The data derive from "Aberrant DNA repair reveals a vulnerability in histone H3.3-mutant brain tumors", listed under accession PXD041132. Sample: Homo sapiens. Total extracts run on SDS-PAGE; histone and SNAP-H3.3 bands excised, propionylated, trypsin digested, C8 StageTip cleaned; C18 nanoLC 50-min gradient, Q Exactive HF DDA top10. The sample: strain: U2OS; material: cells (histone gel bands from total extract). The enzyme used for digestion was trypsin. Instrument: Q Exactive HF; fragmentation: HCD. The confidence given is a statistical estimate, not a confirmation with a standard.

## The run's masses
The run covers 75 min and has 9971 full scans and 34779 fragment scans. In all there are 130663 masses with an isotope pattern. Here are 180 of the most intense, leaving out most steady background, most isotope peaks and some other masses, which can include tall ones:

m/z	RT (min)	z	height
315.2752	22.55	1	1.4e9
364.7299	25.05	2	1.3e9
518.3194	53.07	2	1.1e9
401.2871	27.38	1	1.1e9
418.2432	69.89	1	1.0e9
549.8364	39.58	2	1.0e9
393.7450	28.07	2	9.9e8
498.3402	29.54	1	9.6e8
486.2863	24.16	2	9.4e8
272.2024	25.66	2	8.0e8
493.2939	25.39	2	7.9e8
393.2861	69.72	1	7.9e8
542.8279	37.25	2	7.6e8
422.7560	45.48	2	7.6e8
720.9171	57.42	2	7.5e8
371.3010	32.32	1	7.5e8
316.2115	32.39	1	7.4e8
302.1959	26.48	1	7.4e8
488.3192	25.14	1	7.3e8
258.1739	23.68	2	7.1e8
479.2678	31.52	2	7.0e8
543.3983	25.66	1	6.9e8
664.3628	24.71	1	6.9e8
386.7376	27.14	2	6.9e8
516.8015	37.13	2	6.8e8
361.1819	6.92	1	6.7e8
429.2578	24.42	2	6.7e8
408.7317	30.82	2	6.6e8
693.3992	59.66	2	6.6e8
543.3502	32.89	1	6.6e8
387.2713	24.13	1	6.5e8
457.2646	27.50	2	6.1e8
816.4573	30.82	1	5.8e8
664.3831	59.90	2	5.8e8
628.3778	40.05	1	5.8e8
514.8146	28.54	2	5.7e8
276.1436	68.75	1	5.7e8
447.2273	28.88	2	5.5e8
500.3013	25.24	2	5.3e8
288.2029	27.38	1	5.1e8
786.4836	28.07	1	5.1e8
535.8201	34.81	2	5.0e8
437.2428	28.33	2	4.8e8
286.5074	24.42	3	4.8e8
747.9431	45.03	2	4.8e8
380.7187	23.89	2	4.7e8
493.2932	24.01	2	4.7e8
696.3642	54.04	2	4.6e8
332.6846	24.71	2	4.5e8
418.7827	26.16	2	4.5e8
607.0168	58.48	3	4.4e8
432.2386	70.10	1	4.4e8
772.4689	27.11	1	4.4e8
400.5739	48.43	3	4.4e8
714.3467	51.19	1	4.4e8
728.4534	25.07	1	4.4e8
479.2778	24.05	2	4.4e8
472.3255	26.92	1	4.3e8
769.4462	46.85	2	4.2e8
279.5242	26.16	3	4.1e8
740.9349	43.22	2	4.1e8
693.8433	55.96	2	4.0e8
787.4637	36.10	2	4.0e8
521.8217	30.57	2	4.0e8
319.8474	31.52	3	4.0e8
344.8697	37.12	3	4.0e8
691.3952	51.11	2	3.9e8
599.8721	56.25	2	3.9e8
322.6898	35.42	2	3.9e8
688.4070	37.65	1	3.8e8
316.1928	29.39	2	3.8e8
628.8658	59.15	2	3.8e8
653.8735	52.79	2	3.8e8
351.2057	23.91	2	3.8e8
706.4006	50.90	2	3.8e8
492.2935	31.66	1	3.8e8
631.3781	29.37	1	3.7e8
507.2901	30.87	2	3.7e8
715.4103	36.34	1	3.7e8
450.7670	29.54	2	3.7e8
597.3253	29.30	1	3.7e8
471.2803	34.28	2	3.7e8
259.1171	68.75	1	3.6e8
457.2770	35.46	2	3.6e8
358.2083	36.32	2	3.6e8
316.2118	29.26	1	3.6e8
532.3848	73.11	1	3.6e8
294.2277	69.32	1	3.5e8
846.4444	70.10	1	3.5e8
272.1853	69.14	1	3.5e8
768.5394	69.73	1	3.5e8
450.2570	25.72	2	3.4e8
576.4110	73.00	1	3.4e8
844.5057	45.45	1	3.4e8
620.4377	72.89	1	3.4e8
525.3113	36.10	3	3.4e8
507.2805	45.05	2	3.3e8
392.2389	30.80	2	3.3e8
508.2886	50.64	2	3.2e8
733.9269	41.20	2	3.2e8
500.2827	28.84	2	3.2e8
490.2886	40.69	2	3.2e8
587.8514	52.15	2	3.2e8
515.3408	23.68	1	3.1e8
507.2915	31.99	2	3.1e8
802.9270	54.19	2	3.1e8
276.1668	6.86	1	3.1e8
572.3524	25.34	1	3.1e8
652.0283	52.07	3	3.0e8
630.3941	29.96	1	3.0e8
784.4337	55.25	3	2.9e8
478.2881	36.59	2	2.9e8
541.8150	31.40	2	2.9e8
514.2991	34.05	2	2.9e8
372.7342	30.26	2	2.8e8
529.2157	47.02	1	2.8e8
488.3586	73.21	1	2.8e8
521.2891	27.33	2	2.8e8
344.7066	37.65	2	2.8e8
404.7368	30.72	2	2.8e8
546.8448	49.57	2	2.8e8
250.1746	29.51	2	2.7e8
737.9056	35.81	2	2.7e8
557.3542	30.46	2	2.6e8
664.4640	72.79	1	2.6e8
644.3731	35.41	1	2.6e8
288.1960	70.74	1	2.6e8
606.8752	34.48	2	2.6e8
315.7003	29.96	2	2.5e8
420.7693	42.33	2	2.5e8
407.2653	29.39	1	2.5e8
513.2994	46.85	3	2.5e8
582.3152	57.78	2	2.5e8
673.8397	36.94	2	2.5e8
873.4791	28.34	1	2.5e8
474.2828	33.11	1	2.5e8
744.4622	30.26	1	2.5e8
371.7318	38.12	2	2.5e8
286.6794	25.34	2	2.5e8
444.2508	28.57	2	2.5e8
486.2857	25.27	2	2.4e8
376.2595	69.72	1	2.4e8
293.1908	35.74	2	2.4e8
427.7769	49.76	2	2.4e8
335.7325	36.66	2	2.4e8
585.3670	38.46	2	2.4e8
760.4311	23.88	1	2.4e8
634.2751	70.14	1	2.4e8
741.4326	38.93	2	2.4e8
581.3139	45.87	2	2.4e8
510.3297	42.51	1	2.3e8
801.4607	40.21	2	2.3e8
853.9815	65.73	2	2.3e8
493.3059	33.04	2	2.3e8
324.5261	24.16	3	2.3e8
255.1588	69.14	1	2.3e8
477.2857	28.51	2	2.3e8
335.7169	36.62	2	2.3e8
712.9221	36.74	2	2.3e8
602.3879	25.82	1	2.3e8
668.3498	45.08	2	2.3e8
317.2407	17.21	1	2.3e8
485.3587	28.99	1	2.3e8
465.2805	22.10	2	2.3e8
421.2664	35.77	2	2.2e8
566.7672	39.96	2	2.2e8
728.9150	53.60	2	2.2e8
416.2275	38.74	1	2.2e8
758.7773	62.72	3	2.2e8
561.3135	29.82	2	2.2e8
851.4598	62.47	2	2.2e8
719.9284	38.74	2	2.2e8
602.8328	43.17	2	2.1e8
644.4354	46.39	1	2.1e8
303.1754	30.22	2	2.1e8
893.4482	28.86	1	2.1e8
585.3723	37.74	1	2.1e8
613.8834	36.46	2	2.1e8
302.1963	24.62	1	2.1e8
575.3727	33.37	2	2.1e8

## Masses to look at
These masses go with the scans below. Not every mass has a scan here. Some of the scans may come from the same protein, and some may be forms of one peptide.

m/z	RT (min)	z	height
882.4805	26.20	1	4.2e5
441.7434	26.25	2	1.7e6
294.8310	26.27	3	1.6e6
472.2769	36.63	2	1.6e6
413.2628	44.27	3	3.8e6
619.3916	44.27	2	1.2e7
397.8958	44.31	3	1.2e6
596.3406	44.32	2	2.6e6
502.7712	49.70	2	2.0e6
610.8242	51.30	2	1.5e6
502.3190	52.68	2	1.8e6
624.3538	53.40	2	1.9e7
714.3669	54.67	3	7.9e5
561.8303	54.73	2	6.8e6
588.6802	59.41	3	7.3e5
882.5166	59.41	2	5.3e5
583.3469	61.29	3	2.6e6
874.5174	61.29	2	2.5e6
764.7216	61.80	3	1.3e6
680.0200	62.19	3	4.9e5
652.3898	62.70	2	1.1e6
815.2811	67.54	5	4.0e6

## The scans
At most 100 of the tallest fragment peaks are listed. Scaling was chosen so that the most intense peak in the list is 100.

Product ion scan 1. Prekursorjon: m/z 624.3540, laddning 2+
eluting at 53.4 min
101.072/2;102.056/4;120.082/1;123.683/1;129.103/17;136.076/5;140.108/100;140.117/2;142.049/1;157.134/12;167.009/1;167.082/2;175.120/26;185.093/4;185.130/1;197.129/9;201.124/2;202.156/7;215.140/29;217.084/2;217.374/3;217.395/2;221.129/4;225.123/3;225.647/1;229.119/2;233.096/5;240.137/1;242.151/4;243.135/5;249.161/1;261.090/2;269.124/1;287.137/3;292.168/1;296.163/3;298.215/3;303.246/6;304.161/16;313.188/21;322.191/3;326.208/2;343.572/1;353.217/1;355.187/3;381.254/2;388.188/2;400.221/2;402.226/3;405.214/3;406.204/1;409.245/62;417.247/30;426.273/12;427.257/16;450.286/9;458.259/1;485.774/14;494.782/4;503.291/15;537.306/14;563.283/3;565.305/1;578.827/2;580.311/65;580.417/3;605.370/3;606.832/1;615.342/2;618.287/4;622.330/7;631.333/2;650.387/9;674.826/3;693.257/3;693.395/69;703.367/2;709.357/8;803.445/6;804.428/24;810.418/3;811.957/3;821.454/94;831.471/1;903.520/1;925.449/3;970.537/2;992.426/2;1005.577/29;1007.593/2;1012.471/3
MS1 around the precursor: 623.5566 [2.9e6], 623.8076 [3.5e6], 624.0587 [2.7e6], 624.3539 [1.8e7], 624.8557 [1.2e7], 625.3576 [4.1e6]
Putative IDs:
1. ELK[Propionyl]QLYLER, 90%
From: Actin-related protein 2 (ACTR2, P61160)
Assigned peaks:
- 101.072: imm(Q)
- 102.056: a1
- 136.076: imm(Y)
- 175.120: y1
- 215.140: a2
- 225.123: b2-H2O
- 242.151: int(QL)
- 243.135: b2
- 287.137: y2-NH3
- 298.215: int(LK[Propionyl])
- 304.161: y2
- 313.188: int(K[Propionyl]Q)
- 400.221: y3-NH3
- 402.226: y6-H2O++
- 405.214: int(QLY)
- 409.245: b3-H2O
- 417.247: y3
- 426.273: int(LK[Propionyl]Q)
- 427.257: b3
- 494.782: y7-NH3++
- 503.291: y7++
- 563.283: y4-NH3
- 580.311: y4
- 650.387: b5-H2O
- 693.395: y5
- 803.445: y6-H2O
- 804.428: y6-NH3
- 821.454: y6
- 831.471: b6
- 1005.577: y7

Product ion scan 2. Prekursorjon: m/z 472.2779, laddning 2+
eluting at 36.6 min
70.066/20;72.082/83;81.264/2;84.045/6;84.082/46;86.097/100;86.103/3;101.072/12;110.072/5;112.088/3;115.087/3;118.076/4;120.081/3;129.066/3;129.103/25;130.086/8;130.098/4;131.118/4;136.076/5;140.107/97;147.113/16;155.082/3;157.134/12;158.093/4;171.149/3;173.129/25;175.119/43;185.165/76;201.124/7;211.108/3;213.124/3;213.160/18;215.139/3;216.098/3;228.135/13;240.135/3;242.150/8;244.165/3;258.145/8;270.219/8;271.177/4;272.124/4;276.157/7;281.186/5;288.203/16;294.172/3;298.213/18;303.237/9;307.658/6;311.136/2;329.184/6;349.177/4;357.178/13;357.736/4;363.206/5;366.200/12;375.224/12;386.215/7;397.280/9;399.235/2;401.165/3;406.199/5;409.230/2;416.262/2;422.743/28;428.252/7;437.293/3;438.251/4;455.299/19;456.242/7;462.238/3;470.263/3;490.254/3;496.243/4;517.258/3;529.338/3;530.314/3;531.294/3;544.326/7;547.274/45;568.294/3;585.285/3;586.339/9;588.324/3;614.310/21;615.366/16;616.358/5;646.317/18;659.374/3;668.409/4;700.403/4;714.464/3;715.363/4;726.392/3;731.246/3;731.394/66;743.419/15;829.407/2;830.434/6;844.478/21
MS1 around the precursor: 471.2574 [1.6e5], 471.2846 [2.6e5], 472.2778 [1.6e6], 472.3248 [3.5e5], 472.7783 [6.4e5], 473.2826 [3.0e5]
Putative IDs:
1. VLK[Propionyl]GDVEK, 90%
From: Actin-related protein 2 (ACTR2, P61160)
Assigned peaks:
- 72.082: imm(V)
- 84.045: imm(E-H2O)
- 84.082: imm(K-NH3)
- 86.097: imm(L/I)
- 129.103: y1-H2O
- 130.086: y1-NH3
- 147.113: y1
- 185.165: a2
- 213.160: b2
- 242.150: int(K[Propionyl]G)
- 258.145: y2-H2O
- 270.219: int(LK[Propionyl]-CO)
- 272.124: int(GDV)
- 276.157: y2
- 298.213: int(LK[Propionyl])
- 357.178: int(K[Propionyl]GD)
- 366.200: y6++
- 375.224: y3
- 397.280: b3
- 401.165: int(GDVE)
- 422.743: y7++
- 470.263: int(LK[Propionyl]GD)
- 490.254: y4
- 547.274: y5
- 731.394: y6
- 844.478: y7

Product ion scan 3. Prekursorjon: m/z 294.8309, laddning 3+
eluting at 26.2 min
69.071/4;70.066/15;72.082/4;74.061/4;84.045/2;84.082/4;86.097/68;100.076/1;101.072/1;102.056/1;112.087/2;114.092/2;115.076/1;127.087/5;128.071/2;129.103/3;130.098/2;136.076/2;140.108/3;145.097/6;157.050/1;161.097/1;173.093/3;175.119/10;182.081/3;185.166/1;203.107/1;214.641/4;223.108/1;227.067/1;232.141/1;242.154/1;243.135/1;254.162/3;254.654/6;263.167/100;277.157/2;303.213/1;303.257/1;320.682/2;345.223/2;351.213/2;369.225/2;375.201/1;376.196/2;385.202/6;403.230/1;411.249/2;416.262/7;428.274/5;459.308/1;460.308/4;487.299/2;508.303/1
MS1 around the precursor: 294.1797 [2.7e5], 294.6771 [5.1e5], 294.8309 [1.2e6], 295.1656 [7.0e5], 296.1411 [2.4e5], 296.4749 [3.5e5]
Putative IDs:
1. IEDPPRR, 98%
From: Actin-related protein 2 (ACTR2, P61160)
Assigned peaks:
- 70.066: imm(P)
- 84.045: imm(E-H2O)
- 86.097: imm(L/I)
- 102.056: imm(E)
- 112.087: imm(R-NH3)
- 175.119: y1
- 214.641: y3++
- 243.135: b2
- 254.162: int(PR)
- 254.654: y4-NH3++
- 263.167: y4++
- 320.682: y5++
- 351.213: int(PPR)
- 376.196: y6-H2O++
- 385.202: y6++
- 411.249: y3-NH3
- 428.274: y3
- 508.303: y4-NH3

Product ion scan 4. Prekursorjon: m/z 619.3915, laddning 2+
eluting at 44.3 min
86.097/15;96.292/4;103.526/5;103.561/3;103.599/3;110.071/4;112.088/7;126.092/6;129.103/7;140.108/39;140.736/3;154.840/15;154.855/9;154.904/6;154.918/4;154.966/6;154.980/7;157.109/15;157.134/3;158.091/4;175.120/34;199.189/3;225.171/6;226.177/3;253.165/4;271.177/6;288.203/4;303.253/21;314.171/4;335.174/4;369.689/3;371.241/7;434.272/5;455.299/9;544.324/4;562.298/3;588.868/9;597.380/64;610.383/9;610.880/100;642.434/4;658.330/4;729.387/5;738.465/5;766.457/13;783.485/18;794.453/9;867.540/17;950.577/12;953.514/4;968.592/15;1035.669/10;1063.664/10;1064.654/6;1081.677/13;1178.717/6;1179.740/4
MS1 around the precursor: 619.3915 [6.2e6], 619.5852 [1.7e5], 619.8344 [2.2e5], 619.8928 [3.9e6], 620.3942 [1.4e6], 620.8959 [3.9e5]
Putative IDs:
1. RLTPQAVK[Propionyl]IR, 90%
From: Eukaryotic translation initiation factor 2 subunit 1 (EIF2S1, P05198)
Assigned peaks:
- 86.097: imm(L/I)
- 112.088: imm(R-NH3)
- 157.109: y1-H2O
- 158.091: y1-NH3
- 175.120: y1
- 253.165: b2-NH3
- 271.177: y2-NH3
- 288.203: y2
- 371.241: b3
- 434.272: y7++
- 455.299: y3-NH3
- 610.383: p-H2O++
- 610.880: p-NH3++
- 642.434: y5
- 738.465: a7
- 766.457: b7
- 867.540: y7
- 950.577: b8
- 968.592: y8
- 1035.669: a9
- 1063.664: b9
- 1064.654: y9-NH3
- 1081.677: y9

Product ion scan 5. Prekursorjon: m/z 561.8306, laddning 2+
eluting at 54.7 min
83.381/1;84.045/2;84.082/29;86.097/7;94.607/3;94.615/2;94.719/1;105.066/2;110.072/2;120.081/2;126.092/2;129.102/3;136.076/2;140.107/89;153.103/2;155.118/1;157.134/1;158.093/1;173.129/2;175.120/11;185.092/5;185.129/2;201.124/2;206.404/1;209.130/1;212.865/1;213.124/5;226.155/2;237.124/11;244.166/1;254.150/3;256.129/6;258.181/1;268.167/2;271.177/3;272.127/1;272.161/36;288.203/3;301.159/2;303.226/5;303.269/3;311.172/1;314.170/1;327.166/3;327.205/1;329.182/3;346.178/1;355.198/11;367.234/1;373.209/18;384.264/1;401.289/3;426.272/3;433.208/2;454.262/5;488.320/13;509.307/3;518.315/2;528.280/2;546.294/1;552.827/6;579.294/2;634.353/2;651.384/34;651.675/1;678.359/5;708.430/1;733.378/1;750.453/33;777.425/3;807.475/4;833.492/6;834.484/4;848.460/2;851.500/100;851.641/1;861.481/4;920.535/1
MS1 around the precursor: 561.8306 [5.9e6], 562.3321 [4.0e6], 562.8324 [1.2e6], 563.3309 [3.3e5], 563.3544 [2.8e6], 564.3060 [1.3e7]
Putative IDs:
1. SK[Propionyl]TVYSILR, 90%
From: Eukaryotic translation initiation factor 2 subunit 1 (EIF2S1, P05198)
Assigned peaks:
- 86.097: imm(L/I)
- 136.076: imm(Y)
- 158.093: y1-NH3
- 173.129: int(TV-CO)
- 175.120: y1
- 201.124: int(TV)
- 244.166: a2
- 254.150: b2-H2O
- 271.177: y2-NH3
- 272.161: b2
- 288.203: y2
- 355.198: b3-H2O
- 373.209: b3
- 384.264: y3-NH3
- 401.289: y3
- 488.320: y4
- 509.307: y8-H2O++
- 518.315: y8++
- 552.827: p-H2O++
- 634.353: y5-NH3
- 651.384: y5
- 750.453: y6
- 833.492: y7-H2O
- 851.500: y7

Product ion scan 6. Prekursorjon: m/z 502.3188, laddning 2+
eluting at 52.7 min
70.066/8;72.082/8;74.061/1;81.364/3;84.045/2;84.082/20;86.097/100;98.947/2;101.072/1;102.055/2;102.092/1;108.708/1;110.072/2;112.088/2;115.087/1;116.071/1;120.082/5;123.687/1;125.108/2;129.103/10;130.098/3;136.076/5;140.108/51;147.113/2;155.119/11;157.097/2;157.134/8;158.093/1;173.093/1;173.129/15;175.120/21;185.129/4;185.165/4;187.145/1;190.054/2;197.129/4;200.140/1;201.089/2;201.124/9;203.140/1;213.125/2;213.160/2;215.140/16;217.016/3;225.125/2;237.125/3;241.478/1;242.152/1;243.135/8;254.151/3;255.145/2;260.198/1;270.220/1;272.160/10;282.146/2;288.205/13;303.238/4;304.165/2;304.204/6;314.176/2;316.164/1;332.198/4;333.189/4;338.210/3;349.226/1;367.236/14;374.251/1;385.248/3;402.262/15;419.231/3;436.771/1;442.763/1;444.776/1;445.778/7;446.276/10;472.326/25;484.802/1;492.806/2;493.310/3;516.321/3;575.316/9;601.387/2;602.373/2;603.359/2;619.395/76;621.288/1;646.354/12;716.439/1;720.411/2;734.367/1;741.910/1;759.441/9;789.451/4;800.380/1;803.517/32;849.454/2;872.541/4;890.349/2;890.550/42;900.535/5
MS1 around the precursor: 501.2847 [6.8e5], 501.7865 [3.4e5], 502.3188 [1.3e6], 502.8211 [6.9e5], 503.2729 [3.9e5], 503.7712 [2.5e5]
Putative IDs:
1. LSK[Propionyl]FK[Propionyl]IR, 90%
From: Actin-related protein 2 (ACTR2, P61160)
Assigned peaks:
- 86.097: imm(L/I)
- 112.088: imm(R-NH3)
- 120.082: imm(F)
- 158.093: y1-NH3
- 173.129: a2
- 175.120: y1
- 201.124: b2
- 254.151: int(SK[Propionyl]-H2O)
- 272.160: int(SK[Propionyl])
- 288.205: y2
- 304.204: int(K[Propionyl]F-CO)
- 332.198: int(K[Propionyl]F)
- 367.236: b3-H2O
- 385.248: b3
- 402.262: y5++
- 419.231: int(SK[Propionyl]F)
- 436.771: y6-H2O++
- 445.778: y6++
- 472.326: y3
- 493.310: p-H2O++
- 516.321: int(K[Propionyl]FK[Propionyl])
- 601.387: y4-H2O
- 602.373: y4-NH3
- 619.395: y4
- 716.439: b5
- 803.517: y5
- 872.541: y6-H2O
- 890.550: y6

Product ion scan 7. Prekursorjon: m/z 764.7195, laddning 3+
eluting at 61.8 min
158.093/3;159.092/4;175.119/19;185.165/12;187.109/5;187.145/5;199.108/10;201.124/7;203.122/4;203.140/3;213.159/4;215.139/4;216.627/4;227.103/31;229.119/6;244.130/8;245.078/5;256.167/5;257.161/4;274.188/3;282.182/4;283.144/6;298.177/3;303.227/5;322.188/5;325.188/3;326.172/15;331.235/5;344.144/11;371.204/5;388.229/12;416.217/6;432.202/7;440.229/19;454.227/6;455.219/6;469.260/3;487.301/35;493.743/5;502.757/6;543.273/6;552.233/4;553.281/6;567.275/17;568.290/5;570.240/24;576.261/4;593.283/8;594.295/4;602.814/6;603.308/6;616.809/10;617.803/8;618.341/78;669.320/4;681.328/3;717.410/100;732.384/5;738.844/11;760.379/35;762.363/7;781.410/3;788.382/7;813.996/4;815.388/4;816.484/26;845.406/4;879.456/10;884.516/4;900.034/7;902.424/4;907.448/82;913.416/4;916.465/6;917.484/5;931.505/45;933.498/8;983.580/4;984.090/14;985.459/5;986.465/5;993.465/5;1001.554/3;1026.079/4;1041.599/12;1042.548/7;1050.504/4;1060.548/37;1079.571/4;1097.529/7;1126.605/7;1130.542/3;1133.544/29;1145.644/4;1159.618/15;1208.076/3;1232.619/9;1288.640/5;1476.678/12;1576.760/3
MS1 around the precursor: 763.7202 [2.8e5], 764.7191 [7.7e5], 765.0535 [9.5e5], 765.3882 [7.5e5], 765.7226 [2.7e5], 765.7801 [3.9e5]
Putative IDs:
1. FYQHK[Propionyl]FPEVEDVVMVNVR, 90%
From: Eukaryotic translation initiation factor 2 subunit 1 (EIF2S1, P05198)
Assigned peaks:
- 158.093: y1-NH3
- 175.119: y1
- 199.108: int(PE-CO)
- 201.124: int(EV-CO)
- 227.103: int(PE)
- 229.119: int(EV)
- 245.078: int(ED)
- 257.161: y2-NH3
- 274.188: y2
- 283.144: a2
- 322.188: int(HK[Propionyl])
- 326.172: int(PEV)
- 344.144: int(VED)
- 371.204: y3-NH3
- 388.229: y3
- 454.227: b6++
- 469.260: int(HK[Propionyl]F)
- 487.301: y4
- 502.757: b7++
- 567.275: b8++
- 570.240: int(PEVED)
- 576.261: b4
- 616.809: b9++
- 618.341: y5
- 681.328: b10++
- 717.410: y6
- 732.384: a5
- 738.844: b11++
- 760.379: b5
- 788.382: b12++
- 816.484: y7
- 879.456: a6
- 907.448: b6
- 931.505: y8
- 1060.548: y9
- 1133.544: b8
- 1159.618: y10
- 1232.619: b9
- 1476.678: b11

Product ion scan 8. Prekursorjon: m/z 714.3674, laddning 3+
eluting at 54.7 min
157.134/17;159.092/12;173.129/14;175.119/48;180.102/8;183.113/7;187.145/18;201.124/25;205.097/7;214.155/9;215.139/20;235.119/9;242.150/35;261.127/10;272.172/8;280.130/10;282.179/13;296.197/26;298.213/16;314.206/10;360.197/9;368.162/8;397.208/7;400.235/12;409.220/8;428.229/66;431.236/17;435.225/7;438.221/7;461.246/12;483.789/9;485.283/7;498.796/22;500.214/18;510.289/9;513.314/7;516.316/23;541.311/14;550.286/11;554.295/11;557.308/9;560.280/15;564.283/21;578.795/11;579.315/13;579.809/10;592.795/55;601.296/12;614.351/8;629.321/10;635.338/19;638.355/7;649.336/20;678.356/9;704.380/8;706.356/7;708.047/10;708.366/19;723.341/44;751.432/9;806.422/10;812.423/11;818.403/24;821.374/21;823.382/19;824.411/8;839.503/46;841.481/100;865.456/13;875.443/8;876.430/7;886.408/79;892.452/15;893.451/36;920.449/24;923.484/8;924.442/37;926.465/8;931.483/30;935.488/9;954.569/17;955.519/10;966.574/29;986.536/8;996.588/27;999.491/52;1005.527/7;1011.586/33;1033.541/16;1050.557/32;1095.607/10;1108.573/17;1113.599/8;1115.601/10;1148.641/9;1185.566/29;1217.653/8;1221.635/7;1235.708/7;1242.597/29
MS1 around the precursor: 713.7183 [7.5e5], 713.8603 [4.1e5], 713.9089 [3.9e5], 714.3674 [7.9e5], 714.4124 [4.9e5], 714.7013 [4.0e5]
Putative IDs:
1. RLSEDYGVLK[Propionyl]TDEGIAYR, 90%
From: Peroxiredoxin-2 (PRDX2, P32119)
Assigned peaks:
- 175.119: y1
- 409.220: y3
- 579.315: y5
- 601.296: b5
- 708.366: y6
- 821.374: b7
- 823.382: y7
- 892.452: a8
- 893.451: b16-H2O++
- 920.449: b8
- 924.442: y8
- 1033.541: b9
- 1108.573: y9
- 1217.653: b10
- 1221.635: y10

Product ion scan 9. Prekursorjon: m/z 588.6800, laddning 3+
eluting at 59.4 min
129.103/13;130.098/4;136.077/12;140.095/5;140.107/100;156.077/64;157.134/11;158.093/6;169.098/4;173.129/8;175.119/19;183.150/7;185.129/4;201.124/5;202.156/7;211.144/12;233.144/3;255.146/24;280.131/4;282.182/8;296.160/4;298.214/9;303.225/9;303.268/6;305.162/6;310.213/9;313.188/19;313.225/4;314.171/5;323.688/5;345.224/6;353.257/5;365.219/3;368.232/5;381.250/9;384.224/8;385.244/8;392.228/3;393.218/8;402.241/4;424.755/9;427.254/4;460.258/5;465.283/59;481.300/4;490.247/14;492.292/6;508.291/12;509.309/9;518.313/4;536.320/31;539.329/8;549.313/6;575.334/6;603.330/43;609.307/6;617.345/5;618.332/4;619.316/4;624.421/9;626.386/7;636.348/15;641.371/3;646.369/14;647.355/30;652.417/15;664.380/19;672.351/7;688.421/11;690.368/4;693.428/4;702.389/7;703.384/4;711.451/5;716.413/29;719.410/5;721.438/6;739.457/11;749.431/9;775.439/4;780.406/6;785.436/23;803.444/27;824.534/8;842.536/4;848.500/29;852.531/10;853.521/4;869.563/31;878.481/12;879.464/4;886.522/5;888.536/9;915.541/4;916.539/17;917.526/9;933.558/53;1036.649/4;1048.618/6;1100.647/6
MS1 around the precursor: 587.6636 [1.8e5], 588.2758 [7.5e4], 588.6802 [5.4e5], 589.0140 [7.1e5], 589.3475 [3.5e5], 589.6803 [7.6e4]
Putative IDs:
1. M[Oxidation]RSVLISLK[Propionyl]QAPLVH, 90%
From: Clathrin light chain A (CLTA, P09496)
Assigned peaks:
- 156.077: y1
- 233.144: y4++
- 255.146: y2
- 282.182: int(APL)
- 310.213: int(PLV)
- 368.232: y3
- 381.250: int(APLV)
- 384.224: int(K[Propionyl]QA)
- 385.244: int(SLK[Propionyl])
- 393.218: b7-H2O++
- 424.755: y7++
- 465.283: y4
- 481.300: y8++
- 490.247: b4
- 536.320: y5
- 539.329: b5-CH4SO
- 575.334: a5
- 603.330: b5
- 641.371: b11-H2O++
- 647.355: y6-NH3
- 652.417: b6-CH4SO
- 664.380: y6
- 688.421: a6
- 716.413: b6
- 785.436: b7-H2O
- 803.444: b7
- 848.500: y7
- 852.531: b8-CH4SO
- 888.536: a8
- 916.539: b8
- 1036.649: b9-CH4SO
- 1048.618: y9
- 1100.647: b9

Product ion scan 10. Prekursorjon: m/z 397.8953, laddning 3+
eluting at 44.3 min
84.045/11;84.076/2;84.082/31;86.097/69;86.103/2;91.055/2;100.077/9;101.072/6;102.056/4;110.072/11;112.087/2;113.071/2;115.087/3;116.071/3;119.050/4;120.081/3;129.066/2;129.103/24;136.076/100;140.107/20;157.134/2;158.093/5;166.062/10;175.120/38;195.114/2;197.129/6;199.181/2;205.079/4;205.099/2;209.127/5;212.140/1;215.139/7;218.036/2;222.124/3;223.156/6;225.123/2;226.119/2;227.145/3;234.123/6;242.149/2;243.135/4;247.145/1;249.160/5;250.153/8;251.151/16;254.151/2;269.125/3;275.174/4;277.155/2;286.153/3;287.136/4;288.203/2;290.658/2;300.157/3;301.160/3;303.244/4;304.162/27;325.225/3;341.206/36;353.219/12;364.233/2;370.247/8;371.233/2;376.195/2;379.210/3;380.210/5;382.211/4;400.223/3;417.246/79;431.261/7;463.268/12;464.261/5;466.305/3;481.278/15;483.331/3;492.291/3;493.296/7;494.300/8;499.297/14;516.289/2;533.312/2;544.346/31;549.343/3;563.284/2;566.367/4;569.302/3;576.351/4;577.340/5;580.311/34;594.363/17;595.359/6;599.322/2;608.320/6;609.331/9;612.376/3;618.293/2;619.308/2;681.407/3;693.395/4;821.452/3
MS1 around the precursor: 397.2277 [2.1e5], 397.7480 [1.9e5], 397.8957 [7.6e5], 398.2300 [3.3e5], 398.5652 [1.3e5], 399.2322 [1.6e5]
Relative to scan 1, the neutral mass is about 56.03 Da lighter. Shared peaks include that scan's b2, y1, y2, y3, y4, y5 and y6. Shifted by that mass: that scan's b3 to 371.233.
Putative IDs:
1. ELKQLYLER, 99%
From: Actin-related protein 2 (ACTR2, P61160)
Assigned peaks:
- 84.045: imm(E-H2O)
- 84.082: imm(K-NH3)
- 86.097: imm(L/I)
- 101.072: imm(Q)
- 102.056: a1
- 112.087: imm(R-NH3)
- 136.076: imm(Y)
- 158.093: y1-NH3
- 175.120: y1
- 209.127: y3++
- 215.139: a2
- 225.123: b2-H2O
- 242.149: int(QL)
- 243.135: b2
- 249.160: int(LY-CO)
- 277.155: int(LY)
- 286.153: y2-H2O
- 287.136: y2-NH3
- 290.658: y4++
- 304.162: y2
- 353.219: b3-H2O
- 370.247: int(LKQ)
- 371.233: b3
- 400.223: y3-NH3
- 417.246: y3
- 481.278: b4-H2O
- 483.331: int(LKQL)
- 533.312: int(KQLY)
- 563.284: y4-NH3
- 580.311: y4
- 594.363: b5-H2O
- 612.376: b5
- 693.395: y5
- 821.452: y6

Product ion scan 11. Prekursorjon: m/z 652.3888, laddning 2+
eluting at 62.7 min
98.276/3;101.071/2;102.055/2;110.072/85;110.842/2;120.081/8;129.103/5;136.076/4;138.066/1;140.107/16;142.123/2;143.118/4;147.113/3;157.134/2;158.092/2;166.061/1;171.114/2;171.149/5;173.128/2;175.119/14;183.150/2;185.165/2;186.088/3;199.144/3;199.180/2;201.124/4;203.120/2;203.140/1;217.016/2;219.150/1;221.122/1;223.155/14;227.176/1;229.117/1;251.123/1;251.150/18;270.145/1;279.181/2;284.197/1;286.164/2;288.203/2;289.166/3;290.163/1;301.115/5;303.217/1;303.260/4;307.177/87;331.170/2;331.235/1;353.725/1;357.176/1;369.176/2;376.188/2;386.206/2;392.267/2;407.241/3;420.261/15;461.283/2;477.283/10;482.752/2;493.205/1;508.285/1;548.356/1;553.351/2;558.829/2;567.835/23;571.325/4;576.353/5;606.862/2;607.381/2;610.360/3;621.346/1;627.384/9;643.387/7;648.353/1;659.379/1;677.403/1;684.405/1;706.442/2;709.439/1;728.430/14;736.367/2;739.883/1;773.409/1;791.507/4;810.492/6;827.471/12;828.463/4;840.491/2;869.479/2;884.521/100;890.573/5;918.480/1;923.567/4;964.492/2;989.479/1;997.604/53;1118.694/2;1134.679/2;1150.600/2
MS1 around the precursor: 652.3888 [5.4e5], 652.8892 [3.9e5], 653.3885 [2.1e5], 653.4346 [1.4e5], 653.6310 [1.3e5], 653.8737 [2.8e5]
Putative IDs:
1. ANDLVK[Propionyl]YLLAK, 40%
From: Melanoma-associated antigen D2 (MAGED2, Q9UNF1), if the peptide is right
Assigned peaks:
- 129.103: y1-H2O
- 136.076: imm(Y)
- 147.113: y1
- 158.092: a2
- 186.088: b2
- 201.124: y2-NH3
- 301.115: b3
- 331.235: y3
- 607.381: y5
- 643.387: p-H2O++
- 791.507: y6
- 890.573: y7
- 1118.694: y9

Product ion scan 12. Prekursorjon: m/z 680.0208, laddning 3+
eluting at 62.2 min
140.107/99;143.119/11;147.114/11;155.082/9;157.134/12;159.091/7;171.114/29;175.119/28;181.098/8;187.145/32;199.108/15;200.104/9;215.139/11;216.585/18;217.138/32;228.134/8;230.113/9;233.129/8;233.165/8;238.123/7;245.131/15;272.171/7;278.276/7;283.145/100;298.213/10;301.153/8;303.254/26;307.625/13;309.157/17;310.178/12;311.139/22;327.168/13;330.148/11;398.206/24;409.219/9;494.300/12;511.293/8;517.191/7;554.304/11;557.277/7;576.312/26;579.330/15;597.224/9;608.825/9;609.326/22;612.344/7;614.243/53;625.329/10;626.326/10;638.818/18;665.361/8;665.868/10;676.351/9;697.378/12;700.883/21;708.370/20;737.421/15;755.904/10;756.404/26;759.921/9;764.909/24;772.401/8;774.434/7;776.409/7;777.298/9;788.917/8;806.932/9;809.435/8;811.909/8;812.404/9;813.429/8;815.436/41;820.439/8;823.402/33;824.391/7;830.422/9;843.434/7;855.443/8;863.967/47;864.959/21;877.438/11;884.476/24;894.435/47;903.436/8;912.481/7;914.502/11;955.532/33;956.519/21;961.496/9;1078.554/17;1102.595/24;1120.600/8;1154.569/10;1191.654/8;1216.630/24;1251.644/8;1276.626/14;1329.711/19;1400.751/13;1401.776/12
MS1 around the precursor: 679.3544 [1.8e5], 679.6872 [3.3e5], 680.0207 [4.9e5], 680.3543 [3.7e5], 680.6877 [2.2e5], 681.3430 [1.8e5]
Putative IDs:
1. YFPTQALNFAFKDK[Propionyl]YK picked at isotope +1, 90%
From: ADP/ATP translocase 2 (SLC25A5, P05141) (or a close relative)
Assigned peaks:
- 147.114: y1
- 283.145: a2
- 301.153: int(TQA)
- 309.157: int(PTQ-H2O)
- 310.178: y2
- 311.139: b2
- 327.168: int(PTQ)
- 398.206: int(PTQA)
- 494.300: y3
- 576.312: y14+++
- 608.825: y9++
- 609.326: y4
- 625.329: int(PTQALN)
- 665.361: y10++
- 665.868: y10++ isotope
- 700.883: y11++
- 737.421: y5
- 755.904: y12-H2O++
- 756.404: y12-NH3++
- 764.909: y12++
- 806.932: y13-NH3++
- 815.436: y13++
- 855.443: b14-H2O++
- 863.967: y14++
- 884.476: y6
- 955.532: y7
- 1102.595: y8
- 1216.630: y9
- 1329.711: y10
- 1400.751: y11

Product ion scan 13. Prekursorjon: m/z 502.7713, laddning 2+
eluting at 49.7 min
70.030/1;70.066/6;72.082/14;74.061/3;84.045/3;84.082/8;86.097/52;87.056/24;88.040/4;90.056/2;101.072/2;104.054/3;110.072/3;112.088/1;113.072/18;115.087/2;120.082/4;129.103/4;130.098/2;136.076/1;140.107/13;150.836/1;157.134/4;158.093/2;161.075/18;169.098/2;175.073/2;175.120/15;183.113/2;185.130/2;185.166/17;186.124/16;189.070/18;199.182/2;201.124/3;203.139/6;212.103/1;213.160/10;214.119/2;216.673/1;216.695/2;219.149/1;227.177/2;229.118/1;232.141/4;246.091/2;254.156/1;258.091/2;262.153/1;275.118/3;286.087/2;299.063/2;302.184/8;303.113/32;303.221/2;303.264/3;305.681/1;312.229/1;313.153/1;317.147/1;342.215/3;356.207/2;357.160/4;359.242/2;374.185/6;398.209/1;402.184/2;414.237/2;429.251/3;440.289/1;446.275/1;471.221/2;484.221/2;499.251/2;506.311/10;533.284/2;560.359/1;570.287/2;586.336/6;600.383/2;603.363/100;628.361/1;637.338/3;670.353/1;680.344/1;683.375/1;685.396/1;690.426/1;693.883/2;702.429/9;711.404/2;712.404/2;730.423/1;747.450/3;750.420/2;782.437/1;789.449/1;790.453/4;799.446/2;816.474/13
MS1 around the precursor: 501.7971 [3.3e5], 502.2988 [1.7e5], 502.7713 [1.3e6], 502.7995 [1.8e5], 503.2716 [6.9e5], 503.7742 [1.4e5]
Putative IDs:
1. GMNVPFK[Propionyl]R, 90%
From: Ragulator complex protein LAMTOR4 (LAMTOR4, Q0VGL1)
Assigned peaks:
- 70.066: imm(P)
- 72.082: imm(V)
- 87.056: imm(N)
- 104.054: imm(M)
- 112.088: imm(R-NH3)
- 120.082: imm(F)
- 158.093: y1-NH3
- 161.075: a2
- 175.120: y1
- 186.124: int(NV-CO)
- 189.070: b2
- 214.119: int(NV)
- 246.091: int(MN)
- 275.118: a3
- 286.087: b3-NH3
- 302.184: y4++
- 303.113: b3
- 342.215: y2-NH3
- 359.242: y2
- 374.185: a4
- 402.184: b4
- 429.251: int(PFK[Propionyl])
- 506.311: y3
- 586.336: y4-NH3
- 603.363: y4
- 702.429: y5
- 799.446: y6-NH3
- 816.474: y6

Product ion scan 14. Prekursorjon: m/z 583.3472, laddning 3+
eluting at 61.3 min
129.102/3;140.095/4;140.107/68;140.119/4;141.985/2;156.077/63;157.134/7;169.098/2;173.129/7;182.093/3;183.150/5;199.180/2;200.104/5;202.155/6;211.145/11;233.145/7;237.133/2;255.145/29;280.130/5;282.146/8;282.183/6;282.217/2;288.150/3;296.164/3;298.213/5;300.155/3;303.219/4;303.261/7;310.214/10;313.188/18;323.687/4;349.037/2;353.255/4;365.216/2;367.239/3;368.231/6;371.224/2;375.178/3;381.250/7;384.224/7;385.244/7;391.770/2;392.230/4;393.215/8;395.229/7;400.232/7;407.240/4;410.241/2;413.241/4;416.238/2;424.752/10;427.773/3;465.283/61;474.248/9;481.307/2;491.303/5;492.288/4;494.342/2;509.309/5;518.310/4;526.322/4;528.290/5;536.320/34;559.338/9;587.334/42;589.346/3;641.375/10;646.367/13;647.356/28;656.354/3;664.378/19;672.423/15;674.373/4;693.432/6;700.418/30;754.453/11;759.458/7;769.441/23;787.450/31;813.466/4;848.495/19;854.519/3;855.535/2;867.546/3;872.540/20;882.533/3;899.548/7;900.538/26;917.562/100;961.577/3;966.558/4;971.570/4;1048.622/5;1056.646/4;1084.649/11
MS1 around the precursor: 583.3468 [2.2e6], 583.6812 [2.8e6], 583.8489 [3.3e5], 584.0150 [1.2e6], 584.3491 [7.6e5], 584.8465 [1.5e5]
Compared with scan 9, this peptide measures about 16.00 Da lighter. Shared peaks include scan 9's y3, y4, y4++, y5, y6, y7, y7++ and y9. Moved by the same mass: scan 9's b4 to 474.248, b5 to 587.334, b6 to 700.418, b7 to 787.450, b8 to 900.538.
Putative IDs:
1. MRSVLISLK[Propionyl]QAPLVH, 90%
From: Clathrin light chain A (CLTA, P09496)
Assigned peaks:
- 156.077: y1
- 169.098: int(AP)
- 183.150: int(PL-CO)
- 200.104: int(QA)
- 211.145: int(PL)
- 233.145: y4++
- 237.133: y2-H2O
- 255.145: y2
- 282.183: int(APL)
- 288.150: b2
- 298.213: int(LK[Propionyl])
- 310.214: int(PLV)
- 313.188: int(K[Propionyl]Q)
- 368.231: y3
- 375.178: b3
- 381.250: int(APLV)
- 384.224: int(K[Propionyl]QA)
- 385.244: int(SLK[Propionyl])
- 410.241: int(QAPL)
- 416.238: y7-NH3++
- 424.752: y7++
- 465.283: y4
- 474.248: b4
- 536.320: y5
- 559.338: a5
- 587.334: b5
- 647.356: y6-NH3
- 664.378: y6
- 672.423: a6
- 700.418: b6
- 759.458: a7
- 769.441: b7-H2O
- 787.450: b7
- 848.495: y7
- 872.540: a8
- 882.533: b8-H2O
- 900.538: b8
- 961.577: y8
- 1048.622: y9
- 1084.649: b9

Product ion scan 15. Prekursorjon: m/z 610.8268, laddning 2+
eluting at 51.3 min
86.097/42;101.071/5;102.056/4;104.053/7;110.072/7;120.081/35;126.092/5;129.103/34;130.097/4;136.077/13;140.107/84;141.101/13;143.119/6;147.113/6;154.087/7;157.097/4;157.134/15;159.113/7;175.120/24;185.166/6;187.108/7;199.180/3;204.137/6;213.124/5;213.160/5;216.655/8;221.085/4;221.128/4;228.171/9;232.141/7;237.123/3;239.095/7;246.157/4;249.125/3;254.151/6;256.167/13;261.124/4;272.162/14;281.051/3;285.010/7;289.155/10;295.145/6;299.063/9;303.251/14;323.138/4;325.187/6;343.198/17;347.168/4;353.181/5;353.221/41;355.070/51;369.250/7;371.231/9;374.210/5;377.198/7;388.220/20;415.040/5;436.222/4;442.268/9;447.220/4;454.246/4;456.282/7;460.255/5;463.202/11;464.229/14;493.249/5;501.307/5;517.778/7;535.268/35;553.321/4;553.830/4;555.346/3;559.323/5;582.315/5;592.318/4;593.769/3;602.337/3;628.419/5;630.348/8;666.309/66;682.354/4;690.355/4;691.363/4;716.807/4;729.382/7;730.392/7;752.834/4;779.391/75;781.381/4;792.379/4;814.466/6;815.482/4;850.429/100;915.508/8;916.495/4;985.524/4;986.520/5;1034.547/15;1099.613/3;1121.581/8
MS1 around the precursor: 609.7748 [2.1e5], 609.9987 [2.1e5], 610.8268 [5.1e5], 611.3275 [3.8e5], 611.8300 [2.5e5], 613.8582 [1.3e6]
Putative IDs:
1. VSK[Propionyl]ALMASMAR, 90%
From: Melanoma-associated antigen D2 (MAGED2, Q9UNF1)
Assigned peaks:
- 86.097: imm(L/I)
- 104.053: imm(M)
- 159.113: a2
- 175.120: y1
- 187.108: b2
- 228.171: int(K[Propionyl]A-CO)
- 246.157: y2
- 254.151: int(SK[Propionyl]-H2O)
- 256.167: int(K[Propionyl]A)
- 272.162: int(SK[Propionyl])
- 325.187: int(SK[Propionyl]A-H2O)
- 343.198: int(SK[Propionyl]A)
- 353.221: b3-H2O
- 369.250: int(K[Propionyl]AL)
- 371.231: b3
- 377.198: y3
- 442.268: b4
- 456.282: int(SK[Propionyl]AL)
- 464.229: y4
- 517.778: y9++
- 535.268: y5
- 555.346: b5
- 666.309: y6
- 779.391: y7
- 850.429: y8
- 1034.547: y9
- 1121.581: y10

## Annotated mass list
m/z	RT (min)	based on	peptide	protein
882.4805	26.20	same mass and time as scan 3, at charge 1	IEDPPRR	ACTR2
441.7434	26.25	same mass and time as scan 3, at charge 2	IEDPPRR	ACTR2
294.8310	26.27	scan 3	IEDPPRR	ACTR2
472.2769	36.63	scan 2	VLK[Propionyl]GDVEK	ACTR2
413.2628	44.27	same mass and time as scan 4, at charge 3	RLTPQAVK[Propionyl]IR	EIF2S1
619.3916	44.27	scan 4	RLTPQAVK[Propionyl]IR	EIF2S1
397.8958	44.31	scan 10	ELKQLYLER	ACTR2
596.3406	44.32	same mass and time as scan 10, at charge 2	ELKQLYLER	ACTR2
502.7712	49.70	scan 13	GMNVPFK[Propionyl]R	LAMTOR4
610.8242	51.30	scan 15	VSK[Propionyl]ALMASMAR	MAGED2
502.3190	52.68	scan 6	LSK[Propionyl]FK[Propionyl]IR	ACTR2
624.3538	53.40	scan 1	ELK[Propionyl]QLYLER	ACTR2
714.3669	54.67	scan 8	RLSEDYGVLK[Propionyl]TDEGIAYR	PRDX2
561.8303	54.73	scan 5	SK[Propionyl]TVYSILR	EIF2S1
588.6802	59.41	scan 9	M[Oxidation]RSVLISLK[Propionyl]QAPLVH	CLTA
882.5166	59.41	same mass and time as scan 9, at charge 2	M[Oxidation]RSVLISLK[Propionyl]QAPLVH	CLTA
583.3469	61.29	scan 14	MRSVLISLK[Propionyl]QAPLVH	CLTA
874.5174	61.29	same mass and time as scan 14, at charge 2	MRSVLISLK[Propionyl]QAPLVH	CLTA
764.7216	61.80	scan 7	FYQHK[Propionyl]FPEVEDVVMVNVR	EIF2S1
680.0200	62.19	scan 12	YFPTQALNFAFKDK[Propionyl]YK picked at isotope +1	SLC25A5 (or a close relative)
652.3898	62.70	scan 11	ANDLVK[Propionyl]YLLAK (only a guess)	MAGED2, if the peptide is right
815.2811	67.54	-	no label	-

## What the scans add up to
- Scans 1, 2, 3, 6 and 10: 4 peptides of Actin-related protein 2 (ACTR2, P61160). These scans cover residues 320-350 of its 394 residues.
- Scans 4, 5 and 7: 3 peptides of Eukaryotic translation initiation factor 2 subunit 1 (EIF2S1, P05198). These scans cover residues 8-25, 105-113 and 183-192 of its 315 residues.